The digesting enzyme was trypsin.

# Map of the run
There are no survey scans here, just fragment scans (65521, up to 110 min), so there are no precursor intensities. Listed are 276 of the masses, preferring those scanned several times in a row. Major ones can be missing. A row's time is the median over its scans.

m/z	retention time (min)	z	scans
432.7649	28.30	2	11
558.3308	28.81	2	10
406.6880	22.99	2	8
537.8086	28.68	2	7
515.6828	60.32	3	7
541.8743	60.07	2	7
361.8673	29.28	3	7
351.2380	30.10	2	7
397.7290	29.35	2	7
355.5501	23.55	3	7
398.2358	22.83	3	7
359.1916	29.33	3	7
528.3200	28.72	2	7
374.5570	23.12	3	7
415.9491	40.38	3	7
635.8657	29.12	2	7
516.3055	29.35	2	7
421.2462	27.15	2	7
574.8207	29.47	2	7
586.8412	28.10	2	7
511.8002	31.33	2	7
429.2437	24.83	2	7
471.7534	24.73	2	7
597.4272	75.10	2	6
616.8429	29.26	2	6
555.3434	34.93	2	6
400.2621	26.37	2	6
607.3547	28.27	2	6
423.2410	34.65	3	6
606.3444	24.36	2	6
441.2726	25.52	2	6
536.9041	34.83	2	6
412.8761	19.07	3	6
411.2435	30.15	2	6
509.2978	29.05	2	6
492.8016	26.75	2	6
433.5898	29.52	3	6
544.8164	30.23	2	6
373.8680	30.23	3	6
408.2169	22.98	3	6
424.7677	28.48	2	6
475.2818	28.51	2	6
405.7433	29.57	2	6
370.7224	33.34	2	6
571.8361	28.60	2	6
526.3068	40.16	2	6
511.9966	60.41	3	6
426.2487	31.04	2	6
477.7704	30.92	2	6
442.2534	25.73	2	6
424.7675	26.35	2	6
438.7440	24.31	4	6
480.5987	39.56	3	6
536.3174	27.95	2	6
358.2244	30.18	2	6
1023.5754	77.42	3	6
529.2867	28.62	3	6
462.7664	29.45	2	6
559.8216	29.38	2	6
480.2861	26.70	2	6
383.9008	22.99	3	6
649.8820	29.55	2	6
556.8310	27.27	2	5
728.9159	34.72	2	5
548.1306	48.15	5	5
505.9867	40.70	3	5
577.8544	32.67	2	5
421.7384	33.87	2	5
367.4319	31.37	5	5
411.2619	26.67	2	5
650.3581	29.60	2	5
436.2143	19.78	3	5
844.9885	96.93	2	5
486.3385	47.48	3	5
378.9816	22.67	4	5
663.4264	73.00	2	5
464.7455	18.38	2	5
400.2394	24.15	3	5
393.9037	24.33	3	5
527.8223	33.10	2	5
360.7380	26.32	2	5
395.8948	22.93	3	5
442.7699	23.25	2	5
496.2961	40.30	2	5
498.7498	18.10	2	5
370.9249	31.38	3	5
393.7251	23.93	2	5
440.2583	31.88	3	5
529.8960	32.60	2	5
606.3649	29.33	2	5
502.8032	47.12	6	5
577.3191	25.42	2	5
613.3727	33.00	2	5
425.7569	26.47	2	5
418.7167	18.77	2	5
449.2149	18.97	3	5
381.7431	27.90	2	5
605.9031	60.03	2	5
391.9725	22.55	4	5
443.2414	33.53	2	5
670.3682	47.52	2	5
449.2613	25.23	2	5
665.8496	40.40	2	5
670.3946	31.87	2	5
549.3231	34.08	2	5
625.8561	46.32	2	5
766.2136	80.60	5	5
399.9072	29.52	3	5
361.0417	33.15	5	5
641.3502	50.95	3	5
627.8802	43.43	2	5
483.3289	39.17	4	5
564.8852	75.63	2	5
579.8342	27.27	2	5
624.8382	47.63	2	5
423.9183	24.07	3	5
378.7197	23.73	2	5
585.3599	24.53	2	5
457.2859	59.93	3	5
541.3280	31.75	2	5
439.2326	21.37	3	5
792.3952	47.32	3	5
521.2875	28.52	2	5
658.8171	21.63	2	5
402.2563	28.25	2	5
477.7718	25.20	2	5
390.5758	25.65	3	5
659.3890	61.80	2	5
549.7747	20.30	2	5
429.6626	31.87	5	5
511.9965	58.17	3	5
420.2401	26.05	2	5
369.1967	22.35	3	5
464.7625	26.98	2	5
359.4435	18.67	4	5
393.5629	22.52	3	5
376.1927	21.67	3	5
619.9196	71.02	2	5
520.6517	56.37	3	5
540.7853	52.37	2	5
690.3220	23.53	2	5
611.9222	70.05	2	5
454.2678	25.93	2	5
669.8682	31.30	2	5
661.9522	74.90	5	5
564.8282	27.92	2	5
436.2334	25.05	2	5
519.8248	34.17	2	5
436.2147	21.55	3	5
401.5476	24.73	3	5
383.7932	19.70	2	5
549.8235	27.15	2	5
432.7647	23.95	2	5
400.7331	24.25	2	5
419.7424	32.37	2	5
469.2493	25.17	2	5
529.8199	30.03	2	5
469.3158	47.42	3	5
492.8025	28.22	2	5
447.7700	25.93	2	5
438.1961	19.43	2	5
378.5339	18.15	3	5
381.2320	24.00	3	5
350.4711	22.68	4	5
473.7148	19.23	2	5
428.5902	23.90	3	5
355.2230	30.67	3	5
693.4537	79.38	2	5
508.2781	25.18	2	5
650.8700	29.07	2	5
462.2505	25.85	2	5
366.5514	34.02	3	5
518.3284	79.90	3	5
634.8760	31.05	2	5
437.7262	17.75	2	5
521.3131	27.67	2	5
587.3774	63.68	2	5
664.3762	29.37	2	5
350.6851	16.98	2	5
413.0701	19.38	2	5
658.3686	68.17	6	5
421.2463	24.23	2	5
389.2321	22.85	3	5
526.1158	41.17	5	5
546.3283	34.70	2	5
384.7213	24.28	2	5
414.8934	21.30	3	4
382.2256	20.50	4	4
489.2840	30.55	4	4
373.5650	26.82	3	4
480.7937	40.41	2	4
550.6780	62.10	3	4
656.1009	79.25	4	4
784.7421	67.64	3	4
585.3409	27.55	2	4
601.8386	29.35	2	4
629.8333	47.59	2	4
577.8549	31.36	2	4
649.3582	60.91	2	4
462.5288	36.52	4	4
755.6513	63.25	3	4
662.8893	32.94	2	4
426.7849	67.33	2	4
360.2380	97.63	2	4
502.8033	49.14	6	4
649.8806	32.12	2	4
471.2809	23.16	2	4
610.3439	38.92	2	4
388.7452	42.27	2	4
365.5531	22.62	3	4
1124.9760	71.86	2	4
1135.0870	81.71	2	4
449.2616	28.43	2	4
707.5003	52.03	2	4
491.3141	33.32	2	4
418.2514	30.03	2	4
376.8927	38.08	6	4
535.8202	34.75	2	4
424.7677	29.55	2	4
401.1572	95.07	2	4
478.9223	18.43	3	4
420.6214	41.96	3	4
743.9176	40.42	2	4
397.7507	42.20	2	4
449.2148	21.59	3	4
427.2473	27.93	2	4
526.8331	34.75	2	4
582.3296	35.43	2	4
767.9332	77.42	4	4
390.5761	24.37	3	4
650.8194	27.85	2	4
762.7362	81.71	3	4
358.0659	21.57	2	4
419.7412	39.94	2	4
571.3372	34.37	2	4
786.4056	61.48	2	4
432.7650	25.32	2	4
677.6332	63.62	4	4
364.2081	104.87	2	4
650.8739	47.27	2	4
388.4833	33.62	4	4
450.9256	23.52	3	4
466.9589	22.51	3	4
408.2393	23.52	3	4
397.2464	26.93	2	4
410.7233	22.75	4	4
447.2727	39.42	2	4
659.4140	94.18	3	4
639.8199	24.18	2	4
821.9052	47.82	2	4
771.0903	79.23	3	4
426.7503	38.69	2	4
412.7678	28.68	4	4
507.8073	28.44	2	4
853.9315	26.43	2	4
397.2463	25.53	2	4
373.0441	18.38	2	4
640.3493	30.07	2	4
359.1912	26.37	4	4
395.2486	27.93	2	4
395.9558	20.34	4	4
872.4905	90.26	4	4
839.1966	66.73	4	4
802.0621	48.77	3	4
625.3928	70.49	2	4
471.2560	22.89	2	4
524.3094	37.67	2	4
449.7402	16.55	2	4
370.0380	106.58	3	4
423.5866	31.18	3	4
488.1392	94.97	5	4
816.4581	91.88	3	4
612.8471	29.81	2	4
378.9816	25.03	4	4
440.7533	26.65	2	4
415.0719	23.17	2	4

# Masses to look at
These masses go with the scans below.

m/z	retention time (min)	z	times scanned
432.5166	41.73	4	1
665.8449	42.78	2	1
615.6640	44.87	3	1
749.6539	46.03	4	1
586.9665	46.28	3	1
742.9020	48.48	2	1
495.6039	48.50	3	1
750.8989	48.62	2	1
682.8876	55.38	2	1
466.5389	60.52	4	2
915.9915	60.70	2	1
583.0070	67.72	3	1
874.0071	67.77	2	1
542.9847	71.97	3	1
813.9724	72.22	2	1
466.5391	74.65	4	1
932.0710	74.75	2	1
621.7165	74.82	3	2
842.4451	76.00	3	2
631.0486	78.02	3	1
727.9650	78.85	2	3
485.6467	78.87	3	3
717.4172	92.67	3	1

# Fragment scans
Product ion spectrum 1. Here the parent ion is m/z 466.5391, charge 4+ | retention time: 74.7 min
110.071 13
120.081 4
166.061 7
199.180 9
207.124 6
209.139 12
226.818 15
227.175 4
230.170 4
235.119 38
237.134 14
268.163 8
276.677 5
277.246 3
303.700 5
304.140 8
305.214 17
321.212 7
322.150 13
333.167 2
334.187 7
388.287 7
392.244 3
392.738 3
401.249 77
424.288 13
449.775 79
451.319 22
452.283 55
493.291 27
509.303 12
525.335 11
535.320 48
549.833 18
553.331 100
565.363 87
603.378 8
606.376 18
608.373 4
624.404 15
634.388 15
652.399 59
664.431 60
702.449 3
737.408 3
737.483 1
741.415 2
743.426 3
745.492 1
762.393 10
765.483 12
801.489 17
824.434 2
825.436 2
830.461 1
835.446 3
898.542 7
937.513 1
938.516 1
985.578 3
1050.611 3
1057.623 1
Peptide call: [+304.2071]-FTVLISPHVNK[+304.2071]
Chance of being right: 99%
Interpreted peaks:
| m/z | ion |
|---|---|
| 110.071 | imm H |
| 120.081 | imm F |
| 199.180 | int LI-CO |
| 207.124 | int PH-CO |
| 209.139 | int HV-CO |
| 227.175 | int LI |
| 235.119 | int PH |
| 237.134 | int HV |
| 304.140 | int SPH-H2O |
| 305.214 | cleaved tag |
| 322.150 | int SPH |
| 334.187 | int PHV |
| 392.738 | y4-NH3 2+ |
| 401.249 | y4 2+ |
| 424.288 | a1 |
| 449.775 | y5 2+ |
| 451.319 | y1 |
| 452.283 | b1 |
| 493.291 | y6 2+ |
| 525.335 | a2 |
| 535.320 | b2-H2O |
| 549.833 | y7 2+ |
| 553.331 | b2 |
| 565.363 | y2 |
| 606.376 | y8 2+ |
| 624.404 | a3 |
| 634.388 | b3-H2O |
| 652.399 | b3 |
| 664.431 | y3 |
| 737.483 | a4 |
| 765.483 | b4 |
| 801.489 | y4 |
| 898.542 | y5 |
| 985.578 | y6 |

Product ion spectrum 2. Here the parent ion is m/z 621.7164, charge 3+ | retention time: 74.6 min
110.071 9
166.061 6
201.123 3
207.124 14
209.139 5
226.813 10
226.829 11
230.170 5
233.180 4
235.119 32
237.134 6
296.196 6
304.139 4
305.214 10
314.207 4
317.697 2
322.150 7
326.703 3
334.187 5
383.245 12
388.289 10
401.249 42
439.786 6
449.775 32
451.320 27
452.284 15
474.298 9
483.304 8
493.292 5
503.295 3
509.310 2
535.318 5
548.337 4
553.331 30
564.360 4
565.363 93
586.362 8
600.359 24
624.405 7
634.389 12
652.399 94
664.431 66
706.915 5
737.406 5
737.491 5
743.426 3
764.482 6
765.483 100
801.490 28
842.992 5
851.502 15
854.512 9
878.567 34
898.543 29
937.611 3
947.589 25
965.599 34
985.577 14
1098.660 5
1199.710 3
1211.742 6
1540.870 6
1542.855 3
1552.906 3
The same neutral mass as scan 1, at another charge and at about the same time. Recurring here: scan 1's y2, y3, y4, y4 2+, y5, y5 2+, y6 and y6 2+.
Peptide call: [+304.2071]-FTVLISPHVNK[+304.2071]
Chance of being right: 99%
Interpreted peaks:
| m/z | ion |
|---|---|
| 110.071 | imm H |
| 201.123 | int TV |
| 207.124 | int PH-CO |
| 209.139 | int HV-CO |
| 235.119 | int PH |
| 237.134 | int HV |
| 296.196 | int TVL-H2O |
| 304.139 | int SPH-H2O |
| 305.214 | cleaved tag |
| 314.207 | int TVL |
| 322.150 | int SPH |
| 334.187 | int PHV |
| 401.249 | y4 2+ |
| 449.775 | y5 2+ |
| 451.320 | y1 |
| 452.284 | b1 |
| 493.292 | y6 2+ |
| 535.318 | b2-H2O |
| 548.337 | y2-NH3 |
| 553.331 | b2 |
| 565.363 | y2 |
| 600.359 | b8 2+ |
| 624.405 | a3 |
| 634.389 | b3-H2O |
| 652.399 | b3 |
| 664.431 | y3 |
| 706.915 | b10 2+ |
| 737.491 | a4 |
| 765.483 | b4 |
| 801.490 | y4 |
| 878.567 | b5 |
| 898.543 | y5 |
| 937.611 | a6 |
| 947.589 | b6-H2O |
| 965.599 | b6 |
| 985.577 | y6 |
| 1098.660 | y7 |
| 1199.710 | b8 |
| 1211.742 | y8 |

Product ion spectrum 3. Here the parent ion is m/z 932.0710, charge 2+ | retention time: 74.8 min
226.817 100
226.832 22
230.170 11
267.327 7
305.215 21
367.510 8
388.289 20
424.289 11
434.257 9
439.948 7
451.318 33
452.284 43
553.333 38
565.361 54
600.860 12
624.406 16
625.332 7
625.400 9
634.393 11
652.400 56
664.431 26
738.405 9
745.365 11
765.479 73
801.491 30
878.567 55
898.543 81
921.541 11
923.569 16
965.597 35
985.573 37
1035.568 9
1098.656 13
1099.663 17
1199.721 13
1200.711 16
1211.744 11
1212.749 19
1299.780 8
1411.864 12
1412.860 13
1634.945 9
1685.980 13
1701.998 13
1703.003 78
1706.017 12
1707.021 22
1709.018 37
Same neutral mass as scan 2, at another charge and at about the same time. Recurring here: that scan's y1, y2, y3, y4, y5, y6, y7 and y8.
Peptide call: [+304.2071]-FTVLISPHVNK[+304.2071]
Chance of being right: 99%
Interpreted peaks:
| m/z | ion |
|---|---|
| 305.215 | cleaved tag |
| 424.289 | a1 |
| 451.318 | y1 |
| 452.284 | b1 |
| 553.333 | b2 |
| 565.361 | y2 |
| 624.406 | a3 |
| 634.393 | b3-H2O |
| 652.400 | b3 |
| 664.431 | y3 |
| 765.479 | b4 |
| 801.491 | y4 |
| 878.567 | b5 |
| 898.543 | y5 |
| 923.569 | p-NH3 2+ |
| 965.597 | b6 |
| 985.573 | y6 |
| 1098.656 | y7 |
| 1099.663 | y7 isotope |
| 1199.721 | b8 |
| 1211.744 | y8 |
| 1411.864 | y10 |
| 1412.860 | y10 isotope |

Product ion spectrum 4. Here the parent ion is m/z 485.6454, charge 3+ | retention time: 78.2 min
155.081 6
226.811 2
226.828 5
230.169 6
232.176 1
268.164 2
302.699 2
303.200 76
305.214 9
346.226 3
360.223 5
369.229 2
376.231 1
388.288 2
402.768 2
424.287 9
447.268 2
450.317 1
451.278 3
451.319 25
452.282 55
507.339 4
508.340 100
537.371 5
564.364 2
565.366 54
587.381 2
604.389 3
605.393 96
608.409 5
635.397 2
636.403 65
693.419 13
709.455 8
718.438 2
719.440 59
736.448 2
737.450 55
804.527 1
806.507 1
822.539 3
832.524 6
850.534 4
Peptide call: [+304.2071]-FLATLPGK[+304.2071]
Chance of being right: 99%
Interpreted peaks:
| m/z | ion |
|---|---|
| 155.081 | int PG |
| 268.164 | int LPG |
| 303.200 | y3 2+ |
| 305.214 | cleaved tag |
| 424.287 | a1 |
| 451.319 | y1 |
| 452.282 | b1 |
| 508.340 | y2 |
| 537.371 | a2 |
| 565.366 | b2 |
| 587.381 | y3-H2O |
| 605.393 | y3 |
| 608.409 | a3 |
| 636.403 | b3 |
| 709.455 | a4 |
| 719.440 | b4-H2O |
| 737.450 | b4 |
| 822.539 | a5 |
| 832.524 | b5-H2O |
| 850.534 | b5 |

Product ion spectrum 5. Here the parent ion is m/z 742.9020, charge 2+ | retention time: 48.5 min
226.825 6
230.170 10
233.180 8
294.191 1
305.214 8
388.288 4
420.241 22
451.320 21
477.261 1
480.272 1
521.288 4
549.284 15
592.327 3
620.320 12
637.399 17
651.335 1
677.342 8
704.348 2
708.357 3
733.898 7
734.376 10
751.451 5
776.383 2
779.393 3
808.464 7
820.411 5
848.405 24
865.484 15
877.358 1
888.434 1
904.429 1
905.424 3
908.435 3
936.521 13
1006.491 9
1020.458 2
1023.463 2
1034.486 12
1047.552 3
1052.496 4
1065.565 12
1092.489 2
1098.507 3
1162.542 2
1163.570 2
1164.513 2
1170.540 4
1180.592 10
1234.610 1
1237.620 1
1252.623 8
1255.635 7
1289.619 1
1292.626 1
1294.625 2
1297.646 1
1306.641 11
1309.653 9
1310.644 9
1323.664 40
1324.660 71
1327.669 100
Peptide call: [+304.2071]-DEAGGNWK[+304.2071]
Chance of being right: 99%
Interpreted peaks:
| m/z | ion |
|---|---|
| 305.214 | cleaved tag |
| 420.241 | b1 |
| 451.320 | y1 |
| 521.288 | a2 |
| 549.284 | b2 |
| 592.327 | a3 |
| 620.320 | b3 |
| 637.399 | y2 |
| 677.342 | b4 |
| 733.898 | p-H2O 2+ |
| 808.464 | y4 |
| 820.411 | a6 |
| 848.405 | b6 |
| 865.484 | y5 |
| 936.521 | y6 |
| 1006.491 | a7 |
| 1034.486 | b7 |
| 1047.552 | y7-H2O |
| 1065.565 | y7 |

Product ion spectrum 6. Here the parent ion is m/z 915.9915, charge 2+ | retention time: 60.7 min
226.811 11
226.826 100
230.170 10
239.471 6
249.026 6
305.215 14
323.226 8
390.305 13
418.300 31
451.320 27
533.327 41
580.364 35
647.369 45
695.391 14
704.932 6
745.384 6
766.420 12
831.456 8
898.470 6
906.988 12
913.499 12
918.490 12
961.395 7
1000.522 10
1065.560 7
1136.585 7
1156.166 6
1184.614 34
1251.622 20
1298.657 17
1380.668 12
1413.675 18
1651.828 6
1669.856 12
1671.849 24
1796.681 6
Peptide call: [+304.2071]-IDNPSSFADEK[+304.2071]
Chance of being right: 99%
Interpreted peaks:
| m/z | ion |
|---|---|
| 305.215 | cleaved tag |
| 390.305 | a1 |
| 418.300 | b1 |
| 451.320 | y1 |
| 533.327 | b2 |
| 580.364 | y2 |
| 647.369 | b3 |
| 695.391 | y3 |
| 766.420 | y4 |
| 831.456 | b5 |
| 906.988 | p-H2O 2+ |
| 913.499 | y5 |
| 918.490 | b6 |
| 1000.522 | y6 |
| 1065.560 | b7 |
| 1136.585 | b8 |
| 1184.614 | y8 |
| 1251.622 | b9 |
| 1298.657 | y9 |
| 1380.668 | b10 |
| 1413.675 | y10 |

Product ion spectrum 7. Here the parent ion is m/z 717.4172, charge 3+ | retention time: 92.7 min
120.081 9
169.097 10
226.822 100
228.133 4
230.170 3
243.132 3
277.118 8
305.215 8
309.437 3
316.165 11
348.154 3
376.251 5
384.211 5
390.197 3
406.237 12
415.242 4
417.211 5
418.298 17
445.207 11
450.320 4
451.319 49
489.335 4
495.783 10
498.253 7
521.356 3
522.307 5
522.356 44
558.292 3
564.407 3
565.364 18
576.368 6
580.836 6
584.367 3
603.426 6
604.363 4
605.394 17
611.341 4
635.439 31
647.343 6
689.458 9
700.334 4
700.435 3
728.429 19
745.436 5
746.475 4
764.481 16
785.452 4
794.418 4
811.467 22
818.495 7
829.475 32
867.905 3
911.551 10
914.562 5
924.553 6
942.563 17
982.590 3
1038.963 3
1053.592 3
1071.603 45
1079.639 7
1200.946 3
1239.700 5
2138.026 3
Peptide call: [+304.2071]-LFYTLEPAFELAK[+304.2071]
Chance of being right: 99%
Interpreted peaks:
| m/z | ion |
|---|---|
| 120.081 | imm F |
| 169.097 | int PA |
| 243.132 | int LE |
| 277.118 | int FE |
| 305.215 | cleaved tag |
| 316.165 | int PAF |
| 348.154 | int AFE |
| 418.298 | b1 |
| 445.207 | int EPAF |
| 451.319 | y1 |
| 522.356 | y2 |
| 558.292 | int PAFEL |
| 565.364 | b2 |
| 635.439 | y3 |
| 700.435 | a3 |
| 728.429 | b3 |
| 746.475 | y4-H2O |
| 764.481 | y4 |
| 811.467 | b4-H2O |
| 829.475 | b4 |
| 911.551 | y5 |
| 914.562 | a5 |
| 924.553 | b5-H2O |
| 942.563 | b5 |
| 982.590 | y6 |
| 1053.592 | b6-H2O |
| 1071.603 | b6 |
| 1079.639 | y7 |
| 1239.700 | b8 |

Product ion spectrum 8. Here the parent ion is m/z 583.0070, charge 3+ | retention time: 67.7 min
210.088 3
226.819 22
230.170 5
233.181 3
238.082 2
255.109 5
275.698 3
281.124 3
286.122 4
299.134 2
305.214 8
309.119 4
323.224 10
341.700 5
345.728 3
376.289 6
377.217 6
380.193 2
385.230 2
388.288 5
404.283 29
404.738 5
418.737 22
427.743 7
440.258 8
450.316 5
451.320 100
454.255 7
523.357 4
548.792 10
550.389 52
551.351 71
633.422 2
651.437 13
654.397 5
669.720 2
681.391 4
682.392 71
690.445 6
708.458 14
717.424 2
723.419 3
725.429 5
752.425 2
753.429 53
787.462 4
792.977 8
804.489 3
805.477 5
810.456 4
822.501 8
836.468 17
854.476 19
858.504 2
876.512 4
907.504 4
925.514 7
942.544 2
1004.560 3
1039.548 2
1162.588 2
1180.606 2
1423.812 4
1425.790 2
Peptide call: [+304.2071]-VFMATANGTVK[+304.2071]
Chance of being right: 99%
Interpreted peaks:
| m/z | ion |
|---|---|
| 275.698 | y2 2+ |
| 305.214 | cleaved tag |
| 345.728 | y4-H2O 2+ |
| 376.289 | a1 |
| 404.283 | b1 |
| 451.320 | y1 |
| 523.357 | a2 |
| 550.389 | y2 |
| 551.351 | b2 |
| 633.422 | y3-H2O |
| 651.437 | y3 |
| 654.397 | a3 |
| 682.392 | b3 |
| 690.445 | y4-H2O |
| 708.458 | y4 |
| 725.429 | a4 |
| 753.429 | b4 |
| 804.489 | y5-H2O |
| 805.477 | y5-NH3 |
| 822.501 | y5 |
| 836.468 | b5-H2O |
| 854.476 | b5 |
| 876.512 | y6-NH3 |
| 907.504 | b6-H2O |
| 925.514 | b6 |
| 1039.548 | b7 |
| 1180.606 | b9-NH3 |

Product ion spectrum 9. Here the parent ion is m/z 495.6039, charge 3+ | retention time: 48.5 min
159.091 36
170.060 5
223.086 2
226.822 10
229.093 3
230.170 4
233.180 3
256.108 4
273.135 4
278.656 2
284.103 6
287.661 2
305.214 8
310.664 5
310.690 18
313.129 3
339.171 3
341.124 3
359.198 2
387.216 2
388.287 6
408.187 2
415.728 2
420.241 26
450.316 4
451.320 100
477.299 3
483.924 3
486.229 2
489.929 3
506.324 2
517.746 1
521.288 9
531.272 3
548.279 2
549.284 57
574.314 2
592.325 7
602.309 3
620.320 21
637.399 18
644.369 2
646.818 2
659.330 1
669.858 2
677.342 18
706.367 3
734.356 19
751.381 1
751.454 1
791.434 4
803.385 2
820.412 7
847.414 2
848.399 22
The same neutral mass as scan 5, in a different charge state and at about the same time. Shared peaks include scan 5's b1, b2, b3, b4, b6, y1 and y2.
Peptide call: [+304.2071]-DEAGGNWK[+304.2071]
Chance of being right: 99%
Interpreted peaks:
| m/z | ion |
|---|---|
| 159.091 | imm W |
| 229.093 | int GGN |
| 305.214 | cleaved tag |
| 310.690 | y2-NH3 2+ |
| 420.241 | b1 |
| 451.320 | y1 |
| 489.929 | p-NH3 3+ |
| 521.288 | a2 |
| 531.272 | b2-H2O |
| 549.284 | b2 |
| 592.325 | a3 |
| 602.309 | b3-H2O |
| 620.320 | b3 |
| 637.399 | y2 |
| 659.330 | b4-H2O |
| 677.342 | b4 |
| 791.434 | y4-NH3 |
| 820.412 | a6 |
| 848.399 | b6 |

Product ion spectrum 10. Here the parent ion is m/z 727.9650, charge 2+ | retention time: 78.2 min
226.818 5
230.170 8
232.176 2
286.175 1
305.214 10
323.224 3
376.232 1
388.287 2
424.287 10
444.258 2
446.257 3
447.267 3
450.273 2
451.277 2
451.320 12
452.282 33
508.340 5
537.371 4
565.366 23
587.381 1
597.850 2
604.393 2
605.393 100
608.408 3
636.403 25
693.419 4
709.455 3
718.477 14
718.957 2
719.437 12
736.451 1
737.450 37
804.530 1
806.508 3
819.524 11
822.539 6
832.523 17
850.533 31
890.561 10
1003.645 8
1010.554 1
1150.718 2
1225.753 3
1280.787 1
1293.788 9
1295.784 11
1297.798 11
The same neutral mass as scan 4, in a different charge state and at about the same time. Shared peaks include that scan's b1, b2, b3, b4, b5, y1, y2 and y3.
Peptide call: [+304.2071]-FLATLPGK[+304.2071]
Chance of being right: 99%
Interpreted peaks:
| m/z | ion |
|---|---|
| 286.175 | int LAT |
| 305.214 | cleaved tag |
| 424.287 | a1 |
| 451.320 | y1 |
| 452.282 | b1 |
| 508.340 | y2 |
| 537.371 | a2 |
| 565.366 | b2 |
| 587.381 | y3-H2O |
| 605.393 | y3 |
| 608.408 | a3 |
| 636.403 | b3 |
| 709.455 | a4 |
| 718.477 | y4 |
| 718.957 | p-H2O 2+ |
| 737.450 | b4 |
| 819.524 | y5 |
| 822.539 | a5 |
| 832.523 | b5-H2O |
| 850.533 | b5 |
| 890.561 | y6 |
| 1003.645 | y7 |

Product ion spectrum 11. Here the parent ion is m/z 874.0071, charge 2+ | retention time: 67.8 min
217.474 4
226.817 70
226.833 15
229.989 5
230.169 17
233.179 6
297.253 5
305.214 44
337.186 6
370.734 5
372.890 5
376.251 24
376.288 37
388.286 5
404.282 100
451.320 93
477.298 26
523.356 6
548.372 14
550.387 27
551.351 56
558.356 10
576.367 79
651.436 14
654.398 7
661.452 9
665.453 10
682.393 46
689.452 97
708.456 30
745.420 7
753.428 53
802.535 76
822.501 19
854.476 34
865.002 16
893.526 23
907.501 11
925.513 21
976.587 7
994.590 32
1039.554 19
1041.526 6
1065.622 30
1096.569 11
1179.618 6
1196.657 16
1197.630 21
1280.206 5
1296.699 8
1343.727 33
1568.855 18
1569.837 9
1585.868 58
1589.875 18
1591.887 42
The same neutral mass as scan 8, in a different charge state and at about the same time. Recurring here: that scan's b5, b6, b7, y1, y2, y3, y4 and y5.
Peptide call: [+304.2071]-VFMATANGTVK[+304.2071]
Chance of being right: 99%
Interpreted peaks:
| m/z | ion |
|---|---|
| 305.214 | cleaved tag |
| 376.288 | a1 |
| 404.282 | b1 |
| 451.320 | y1 |
| 523.356 | a2 |
| 550.387 | y2 |
| 551.351 | b2 |
| 651.436 | y3 |
| 654.398 | a3 |
| 682.393 | b3 |
| 708.456 | y4 |
| 753.428 | b4 |
| 822.501 | y5 |
| 854.476 | b5 |
| 865.002 | p-H2O 2+ |
| 907.501 | b6-H2O |
| 925.513 | b6 |
| 994.590 | y7 |
| 1039.554 | b7 |
| 1065.622 | y8 |
| 1096.569 | b8 |
| 1179.618 | b9-H2O |
| 1196.657 | y9 |
| 1197.630 | b9 |
| 1296.699 | b10 |
| 1343.727 | y10 |

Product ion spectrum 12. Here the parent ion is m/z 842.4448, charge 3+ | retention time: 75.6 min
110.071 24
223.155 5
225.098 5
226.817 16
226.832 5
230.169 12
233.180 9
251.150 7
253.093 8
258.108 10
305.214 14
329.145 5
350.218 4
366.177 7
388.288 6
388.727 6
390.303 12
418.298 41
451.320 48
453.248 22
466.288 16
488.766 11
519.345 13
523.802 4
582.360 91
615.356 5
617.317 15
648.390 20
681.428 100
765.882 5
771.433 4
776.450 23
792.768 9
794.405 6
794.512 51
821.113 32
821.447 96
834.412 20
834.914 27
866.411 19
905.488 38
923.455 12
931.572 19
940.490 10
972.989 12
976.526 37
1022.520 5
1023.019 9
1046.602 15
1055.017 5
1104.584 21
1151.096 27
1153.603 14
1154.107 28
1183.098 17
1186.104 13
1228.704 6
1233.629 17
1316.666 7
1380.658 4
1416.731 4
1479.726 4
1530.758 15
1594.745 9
Peptide call: [+304.2071]-ITEQEAQEM[+15.9949]VDHLVMK[+304.2071]
Chance of being right: 99%
Interpreted peaks:
| m/z | ion |
|---|---|
| 110.071 | imm H |
| 223.155 | int HL-CO |
| 225.098 | int DH-CO |
| 251.150 | int HL |
| 253.093 | int DH |
| 258.108 | int EQ |
| 305.214 | cleaved tag |
| 329.145 | int QEA |
| 350.218 | int HLV |
| 366.177 | int DHL |
| 390.303 | a1 |
| 418.298 | b1 |
| 451.320 | y1 |
| 466.288 | y5 2+ |
| 519.345 | b2 |
| 523.802 | y6 2+ |
| 582.360 | y2 |
| 648.390 | b3 |
| 681.428 | y3 |
| 776.450 | b4 |
| 794.512 | y4 |
| 821.113 | p-CH4SO 3+ |
| 866.411 | b12 2+ |
| 905.488 | b5 |
| 931.572 | y5 |
| 976.526 | b6 |
| 1046.602 | y6 |
| 1104.584 | b7 |
| 1228.704 | y8-CH4SO |
| 1233.629 | b8 |
| 1316.666 | b9-CH4SO |
| 1380.658 | b9 |
| 1479.726 | b10 |
| 1530.758 | b11-CH4SO |
| 1594.745 | b11 |

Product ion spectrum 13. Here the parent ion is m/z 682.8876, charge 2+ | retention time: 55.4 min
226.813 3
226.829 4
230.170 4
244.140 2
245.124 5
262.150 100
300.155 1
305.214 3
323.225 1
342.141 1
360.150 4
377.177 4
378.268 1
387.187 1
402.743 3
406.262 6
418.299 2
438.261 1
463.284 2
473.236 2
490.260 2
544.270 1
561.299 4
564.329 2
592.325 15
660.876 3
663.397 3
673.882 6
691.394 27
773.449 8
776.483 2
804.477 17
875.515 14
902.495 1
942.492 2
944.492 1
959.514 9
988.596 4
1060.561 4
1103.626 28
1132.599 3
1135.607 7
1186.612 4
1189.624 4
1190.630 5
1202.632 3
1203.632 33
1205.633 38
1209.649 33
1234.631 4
Peptide call: [+304.2071]-TGEVIALDSR
Chance of being right: 99%
Interpreted peaks:
| m/z | ion |
|---|---|
| 244.140 | y2-H2O |
| 245.124 | y2-NH3 |
| 262.150 | y2 |
| 300.155 | int ALD |
| 305.214 | cleaved tag |
| 360.150 | y3-NH3 |
| 377.177 | y3 |
| 378.268 | a1 |
| 387.187 | int ALDS |
| 406.262 | b1 |
| 463.284 | b2 |
| 473.236 | y4-NH3 |
| 490.260 | y4 |
| 544.270 | y5-NH3 |
| 561.299 | y5 |
| 564.329 | a3 |
| 592.325 | b3 |
| 663.397 | a4 |
| 673.882 | p-H2O 2+ |
| 691.394 | b4 |
| 773.449 | y7 |
| 776.483 | a5 |
| 804.477 | b5 |
| 875.515 | b6 |
| 902.495 | y8 |
| 942.492 | y9-NH3 |
| 959.514 | y9 |
| 988.596 | b7 |
| 1103.626 | b8 |

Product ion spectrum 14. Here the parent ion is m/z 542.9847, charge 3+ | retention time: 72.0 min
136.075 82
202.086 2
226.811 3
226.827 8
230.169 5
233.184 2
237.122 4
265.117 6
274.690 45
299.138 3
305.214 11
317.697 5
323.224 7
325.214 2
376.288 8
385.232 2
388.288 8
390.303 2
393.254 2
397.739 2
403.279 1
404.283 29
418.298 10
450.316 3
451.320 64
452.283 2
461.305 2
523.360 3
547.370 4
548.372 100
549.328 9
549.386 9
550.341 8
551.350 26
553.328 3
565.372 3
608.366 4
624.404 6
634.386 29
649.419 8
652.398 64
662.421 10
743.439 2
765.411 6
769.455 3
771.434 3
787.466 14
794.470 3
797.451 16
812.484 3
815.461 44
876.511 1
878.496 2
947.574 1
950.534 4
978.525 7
Peptide call: [+304.2071]-VFTYYTPK[+304.2071]
Chance of being right: 99%
Interpreted peaks:
| m/z | ion |
|---|---|
| 136.075 | imm Y |
| 237.122 | int TY-CO |
| 265.117 | int TY |
| 274.690 | y2 2+ |
| 305.214 | cleaved tag |
| 325.214 | y3 2+ |
| 376.288 | a1 |
| 397.739 | y4-H2O 2+ |
| 404.283 | b1 |
| 451.320 | y1 |
| 523.360 | a2 |
| 548.372 | y2 |
| 551.350 | b2 |
| 624.404 | a3 |
| 634.386 | b3-H2O |
| 649.419 | y3 |
| 652.398 | b3 |
| 787.466 | a4 |
| 794.470 | y4-H2O |
| 797.451 | b4-H2O |
| 812.484 | y4 |
| 815.461 | b4 |
| 950.534 | a5 |
| 978.525 | b5 |

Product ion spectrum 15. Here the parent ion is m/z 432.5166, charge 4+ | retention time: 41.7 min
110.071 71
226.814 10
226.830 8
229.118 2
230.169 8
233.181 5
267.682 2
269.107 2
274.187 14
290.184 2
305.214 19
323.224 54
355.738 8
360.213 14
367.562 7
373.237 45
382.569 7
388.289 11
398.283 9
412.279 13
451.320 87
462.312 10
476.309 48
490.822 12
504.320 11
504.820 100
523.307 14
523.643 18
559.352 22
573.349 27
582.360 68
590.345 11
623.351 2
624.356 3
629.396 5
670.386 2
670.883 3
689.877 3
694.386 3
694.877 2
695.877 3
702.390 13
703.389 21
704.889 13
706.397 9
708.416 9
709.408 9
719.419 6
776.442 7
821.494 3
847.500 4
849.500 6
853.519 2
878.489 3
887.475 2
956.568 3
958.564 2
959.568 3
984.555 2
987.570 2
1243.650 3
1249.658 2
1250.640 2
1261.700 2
Peptide call: [+304.2071]-VGK[+304.2071]DHMK[+304.2071]
Chance of being right: 45%
Interpreted peaks:
| m/z | ion |
|---|---|
| 110.071 | imm H |
| 269.107 | int HM |
| 305.214 | cleaved tag |
| 360.213 | y3 2+ |
| 382.569 | b5 3+ |
| 451.320 | y1 |
| 504.820 | b4 2+ |
| 573.349 | b5 2+ |
| 582.360 | y2 |
| 702.390 | y3-NH3 |
| 719.419 | y3 |

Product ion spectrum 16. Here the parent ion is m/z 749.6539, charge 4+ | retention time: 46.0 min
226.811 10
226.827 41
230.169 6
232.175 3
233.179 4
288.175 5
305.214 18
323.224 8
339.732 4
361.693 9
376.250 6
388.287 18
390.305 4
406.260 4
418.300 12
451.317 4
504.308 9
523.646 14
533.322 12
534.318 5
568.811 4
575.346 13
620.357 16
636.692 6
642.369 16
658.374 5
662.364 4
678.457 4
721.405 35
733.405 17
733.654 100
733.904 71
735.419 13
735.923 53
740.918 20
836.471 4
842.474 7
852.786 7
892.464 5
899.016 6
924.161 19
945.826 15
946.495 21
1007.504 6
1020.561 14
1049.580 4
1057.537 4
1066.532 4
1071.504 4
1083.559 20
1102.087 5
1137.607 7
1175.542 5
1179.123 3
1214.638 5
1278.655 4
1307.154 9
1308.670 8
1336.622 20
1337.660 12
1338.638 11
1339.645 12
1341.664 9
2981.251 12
Peptide call: [+304.2071]-AQAM[+15.9949]AYDQIDK[+304.2071]SP[+15.9949]EEK[+304.2071]AR
Chance of being right: 70%
Interpreted peaks:
| m/z | ion |
|---|---|
| 226.827 | y3 3+ |
| 305.214 | cleaved tag |
| 339.732 | y3 2+ |
| 376.250 | b1 |
| 504.308 | b2 |
| 523.646 | y8 3+ |
| 568.811 | y7 2+ |
| 575.346 | b3 |
| 642.369 | y11 3+ |
| 678.457 | y3 |
| 733.654 | p-CH4SO 4+ |
| 733.904 | p-CH4SO 4+ isotope |
| 842.474 | y9 2+ |
| 899.016 | y10 2+ |
| 1007.504 | b7-CH4SO |
| 1020.561 | y12 2+ |
| 1049.580 | y6 |
| 1071.504 | b7 |
| 1102.087 | y13 2+ |
| 1137.607 | y14 2+ |

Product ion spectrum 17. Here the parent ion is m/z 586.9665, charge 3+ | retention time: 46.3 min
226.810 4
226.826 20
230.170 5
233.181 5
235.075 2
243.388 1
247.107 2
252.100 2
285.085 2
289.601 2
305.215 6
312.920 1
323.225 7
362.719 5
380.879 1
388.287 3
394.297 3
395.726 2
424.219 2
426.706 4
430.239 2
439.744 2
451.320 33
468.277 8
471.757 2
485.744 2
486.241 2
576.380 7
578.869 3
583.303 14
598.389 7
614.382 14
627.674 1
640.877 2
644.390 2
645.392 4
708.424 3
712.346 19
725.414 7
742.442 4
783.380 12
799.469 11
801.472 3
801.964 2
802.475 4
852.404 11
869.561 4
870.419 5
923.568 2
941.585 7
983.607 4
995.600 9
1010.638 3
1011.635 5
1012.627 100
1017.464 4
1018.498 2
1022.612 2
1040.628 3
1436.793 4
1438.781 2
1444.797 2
Peptide call: [+304.2071]-YDEASM[+15.9949]QYK[+304.2071]
Chance of being right: 99%
Interpreted peaks:
| m/z | ion |
|---|---|
| 305.215 | cleaved tag |
| 451.320 | y1 |
| 468.277 | b1 |
| 583.303 | b2 |
| 614.382 | y2 |
| 712.346 | b3 |
| 725.414 | y3-NH3 |
| 742.442 | y3 |
| 783.380 | b4 |
| 852.404 | b5-H2O |
| 870.419 | b5 |

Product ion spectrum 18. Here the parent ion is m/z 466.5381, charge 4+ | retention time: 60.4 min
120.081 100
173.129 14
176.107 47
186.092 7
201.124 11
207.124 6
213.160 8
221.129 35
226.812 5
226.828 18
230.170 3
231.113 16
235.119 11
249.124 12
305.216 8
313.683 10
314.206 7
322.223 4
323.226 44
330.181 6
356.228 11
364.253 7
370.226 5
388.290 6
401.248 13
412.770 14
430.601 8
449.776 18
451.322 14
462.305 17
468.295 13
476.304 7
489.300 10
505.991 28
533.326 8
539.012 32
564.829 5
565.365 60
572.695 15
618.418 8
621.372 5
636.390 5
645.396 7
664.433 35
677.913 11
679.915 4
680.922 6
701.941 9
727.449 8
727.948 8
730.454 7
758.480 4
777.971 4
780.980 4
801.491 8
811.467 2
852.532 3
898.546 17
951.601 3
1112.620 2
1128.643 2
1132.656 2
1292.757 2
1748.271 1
Same precursor as scan 1, but 14 min earlier. The peaks in common include scan 1's y1, y2, y3, y4, y4 2+, y5 and y5 2+.
Peptide call: [+304.2071]-FTVLISPHVNK[+304.2071]
Chance of being right: 95%
Interpreted peaks:
| m/z | ion |
|---|---|
| 120.081 | imm F |
| 305.216 | cleaved tag |
| 314.206 | int TVL |
| 401.248 | y4 2+ |
| 449.776 | y5 2+ |
| 451.322 | y1 |
| 565.365 | y2 |
| 664.433 | y3 |
| 801.491 | y4 |
| 898.546 | y5 |

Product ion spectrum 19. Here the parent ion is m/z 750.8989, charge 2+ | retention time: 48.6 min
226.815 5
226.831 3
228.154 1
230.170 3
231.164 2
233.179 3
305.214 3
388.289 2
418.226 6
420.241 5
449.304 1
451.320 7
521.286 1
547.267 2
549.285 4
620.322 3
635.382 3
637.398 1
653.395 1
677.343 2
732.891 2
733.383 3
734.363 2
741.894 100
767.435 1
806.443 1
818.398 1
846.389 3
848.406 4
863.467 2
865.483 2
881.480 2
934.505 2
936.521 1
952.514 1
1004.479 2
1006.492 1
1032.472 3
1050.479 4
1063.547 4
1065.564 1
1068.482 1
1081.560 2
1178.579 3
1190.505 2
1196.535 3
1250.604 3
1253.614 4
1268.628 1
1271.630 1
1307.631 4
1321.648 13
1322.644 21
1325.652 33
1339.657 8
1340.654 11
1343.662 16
Against scan 9, this peptide measures about 15.99 Da heavier. The peaks in common include scan 9's b1, b2, b3, b4, b6 and y1. Moved by the same mass: that scan's y2 to 653.395.
Peptide call: [+304.2071]-DEAGGNW[+15.9949]K[+304.2071]
Chance of being right: 90%
Interpreted peaks:
| m/z | ion |
|---|---|
| 305.214 | cleaved tag |
| 420.241 | b1 |
| 451.320 | y1 |
| 521.286 | a2 |
| 549.285 | b2 |
| 620.322 | b3 |
| 635.382 | y2-H2O |
| 653.395 | y2 |
| 677.343 | b4 |
| 734.363 | b5 |
| 741.894 | p-H2O 2+ |
| 767.435 | y3 |
| 806.443 | y4-H2O |
| 848.406 | b6 |
| 881.480 | y5 |
| 952.514 | y6 |
| 1032.472 | b7-H2O |
| 1050.479 | b7 |
| 1063.547 | y7-H2O |
| 1081.560 | y7 |

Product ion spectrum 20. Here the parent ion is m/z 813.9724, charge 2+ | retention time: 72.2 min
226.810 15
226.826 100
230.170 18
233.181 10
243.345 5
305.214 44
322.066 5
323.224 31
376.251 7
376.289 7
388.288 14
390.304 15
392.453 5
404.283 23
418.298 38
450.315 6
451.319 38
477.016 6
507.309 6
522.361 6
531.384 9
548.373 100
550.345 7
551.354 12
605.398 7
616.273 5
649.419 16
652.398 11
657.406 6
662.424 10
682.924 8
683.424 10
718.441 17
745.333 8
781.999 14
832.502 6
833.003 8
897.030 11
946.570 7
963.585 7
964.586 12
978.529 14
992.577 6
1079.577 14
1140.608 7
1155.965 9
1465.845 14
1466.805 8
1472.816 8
The same neutral mass as scan 14, in a different charge state and at about the same time. Recurring here: that scan's b1, b2, b3, b5, y1, y2 and y3.
Peptide call: [+304.2071]-VFTYYTPK[+304.2071]
Chance of being right: 98%
Interpreted peaks:
| m/z | ion |
|---|---|
| 305.214 | cleaved tag |
| 376.289 | a1 |
| 404.283 | b1 |
| 451.319 | y1 |
| 548.373 | y2 |
| 551.354 | b2 |
| 649.419 | y3 |
| 652.398 | b3 |
| 978.529 | b5 |
| 1079.577 | b6 |

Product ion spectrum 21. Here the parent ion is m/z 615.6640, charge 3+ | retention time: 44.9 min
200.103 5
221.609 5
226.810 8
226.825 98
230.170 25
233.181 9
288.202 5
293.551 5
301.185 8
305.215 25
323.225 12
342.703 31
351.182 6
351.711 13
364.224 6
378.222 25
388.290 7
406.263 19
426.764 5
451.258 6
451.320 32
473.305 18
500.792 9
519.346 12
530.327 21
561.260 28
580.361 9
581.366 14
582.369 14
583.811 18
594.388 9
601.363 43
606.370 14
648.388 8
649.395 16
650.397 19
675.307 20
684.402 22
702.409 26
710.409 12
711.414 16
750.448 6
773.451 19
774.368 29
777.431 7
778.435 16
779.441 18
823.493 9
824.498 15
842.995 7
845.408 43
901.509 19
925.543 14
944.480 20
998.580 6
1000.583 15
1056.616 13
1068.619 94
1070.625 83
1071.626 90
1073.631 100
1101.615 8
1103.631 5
Peptide call: [+304.2071]-PAGATAQVAVNPSSDR
Chance of being right: 99%
Interpreted peaks:
| m/z | ion |
|---|---|
| 200.103 | int AGA |
| 305.215 | cleaved tag |
| 473.305 | b2 |
| 530.327 | b3 |
| 561.260 | y5 |
| 601.363 | b4 |
| 675.307 | y6 |
| 684.402 | b5-H2O |
| 702.409 | b5 |
| 773.451 | b6 |
| 774.368 | y7 |
| 845.408 | y8 |
| 901.509 | b7 |
| 944.480 | y9 |
| 1000.583 | b8 |
| 1071.626 | b9 |

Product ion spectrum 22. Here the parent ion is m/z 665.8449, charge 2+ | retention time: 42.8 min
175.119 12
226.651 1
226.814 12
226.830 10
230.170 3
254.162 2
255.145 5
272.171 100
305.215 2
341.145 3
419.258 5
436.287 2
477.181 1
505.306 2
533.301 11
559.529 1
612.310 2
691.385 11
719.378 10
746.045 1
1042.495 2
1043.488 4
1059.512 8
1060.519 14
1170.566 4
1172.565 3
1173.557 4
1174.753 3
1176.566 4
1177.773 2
Peptide call: [+304.2071]-NNWPQDPR
Chance of being right: 98%
Interpreted peaks:
| m/z | ion |
|---|---|
| 175.119 | y1 |
| 254.162 | y2-H2O |
| 255.145 | y2-NH3 |
| 272.171 | y2 |
| 305.215 | cleaved tag |
| 341.145 | int PQD |
| 419.258 | b1 |
| 505.306 | a2 |
| 533.301 | b2 |
| 612.310 | y5 |
| 691.385 | a3 |
| 719.378 | b3 |
| 1042.495 | b6-NH3 |
| 1059.512 | b6 |

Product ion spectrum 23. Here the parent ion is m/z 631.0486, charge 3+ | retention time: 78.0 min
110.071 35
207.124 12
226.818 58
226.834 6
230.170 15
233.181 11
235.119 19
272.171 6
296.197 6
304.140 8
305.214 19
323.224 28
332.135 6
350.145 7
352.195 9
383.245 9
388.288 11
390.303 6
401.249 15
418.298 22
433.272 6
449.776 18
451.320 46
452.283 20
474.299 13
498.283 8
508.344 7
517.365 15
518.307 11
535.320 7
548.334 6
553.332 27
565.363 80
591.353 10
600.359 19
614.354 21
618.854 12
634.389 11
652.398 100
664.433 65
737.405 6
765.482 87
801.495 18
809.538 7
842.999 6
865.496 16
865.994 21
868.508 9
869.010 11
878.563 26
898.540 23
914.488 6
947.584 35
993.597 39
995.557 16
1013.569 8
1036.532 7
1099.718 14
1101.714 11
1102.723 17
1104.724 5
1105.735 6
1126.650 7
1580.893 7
Compared with scan 3, this peptide measures about 28.00 Da heavier. The peaks in common include scan 3's b3, b4, b5, y1, y2, y3, y4 and y5. Shifted by that mass: scan 3's b6 to 993.597, y6 to 1013.569, y7 to 1126.650.
Peptide call: [+304.2071]-FTVLIS[+27.9949]PHVNK[+304.2071]
Chance of being right: 90%
Interpreted peaks:
| m/z | ion |
|---|---|
| 110.071 | imm H |
| 207.124 | int PH-CO |
| 235.119 | int PH |
| 305.214 | cleaved tag |
| 332.135 | int S[+27.9949]PH-H2O |
| 350.145 | int S[+27.9949]PH |
| 401.249 | y4 2+ |
| 449.776 | y5 2+ |
| 451.320 | y1 |
| 452.283 | b1 |
| 498.283 | y6-H2O 2+ |
| 535.320 | b2-H2O |
| 548.334 | y2-NH3 |
| 553.332 | b2 |
| 565.363 | y2 |
| 614.354 | b8 2+ |
| 634.389 | b3-H2O |
| 652.398 | b3 |
| 664.433 | y3 |
| 765.482 | b4 |
| 801.495 | y4 |
| 878.563 | b5 |
| 898.540 | y5 |
| 993.597 | b6 |
| 995.557 | y6-H2O |
| 1013.569 | y6 |
| 1126.650 | y7 |

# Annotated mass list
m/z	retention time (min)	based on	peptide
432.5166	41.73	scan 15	[+304.2071]-VGK[+304.2071]DHMK[+304.2071] (only a guess)
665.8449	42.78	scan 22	[+304.2071]-NNWPQDPR
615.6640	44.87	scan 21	[+304.2071]-PAGATAQVAVNPSSDR
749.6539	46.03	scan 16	[+304.2071]-AQAM[+15.9949]AYDQIDK[+304.2071]SP[+15.9949]EEK[+304.2071]AR (uncertain)
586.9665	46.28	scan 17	[+304.2071]-YDEASM[+15.9949]QYK[+304.2071]
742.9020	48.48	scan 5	[+304.2071]-DEAGGNWK[+304.2071]
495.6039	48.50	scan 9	[+304.2071]-DEAGGNWK[+304.2071]
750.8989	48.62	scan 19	[+304.2071]-DEAGGNW[+15.9949]K[+304.2071]
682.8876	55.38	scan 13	[+304.2071]-TGEVIALDSR
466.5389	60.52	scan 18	[+304.2071]-FTVLISPHVNK[+304.2071]
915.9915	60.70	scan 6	[+304.2071]-IDNPSSFADEK[+304.2071]
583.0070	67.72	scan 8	[+304.2071]-VFMATANGTVK[+304.2071]
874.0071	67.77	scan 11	[+304.2071]-VFMATANGTVK[+304.2071]
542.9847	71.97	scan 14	[+304.2071]-VFTYYTPK[+304.2071]
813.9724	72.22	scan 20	[+304.2071]-VFTYYTPK[+304.2071]
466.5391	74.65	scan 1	[+304.2071]-FTVLISPHVNK[+304.2071]
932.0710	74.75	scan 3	[+304.2071]-FTVLISPHVNK[+304.2071]
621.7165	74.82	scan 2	[+304.2071]-FTVLISPHVNK[+304.2071]
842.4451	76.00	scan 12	[+304.2071]-ITEQEAQEM[+15.9949]VDHLVMK[+304.2071]
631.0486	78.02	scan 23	[+304.2071]-FTVLIS[+27.9949]PHVNK[+304.2071]
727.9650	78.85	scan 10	[+304.2071]-FLATLPGK[+304.2071]
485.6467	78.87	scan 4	[+304.2071]-FLATLPGK[+304.2071]
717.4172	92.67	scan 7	[+304.2071]-LFYTLEPAFELAK[+304.2071]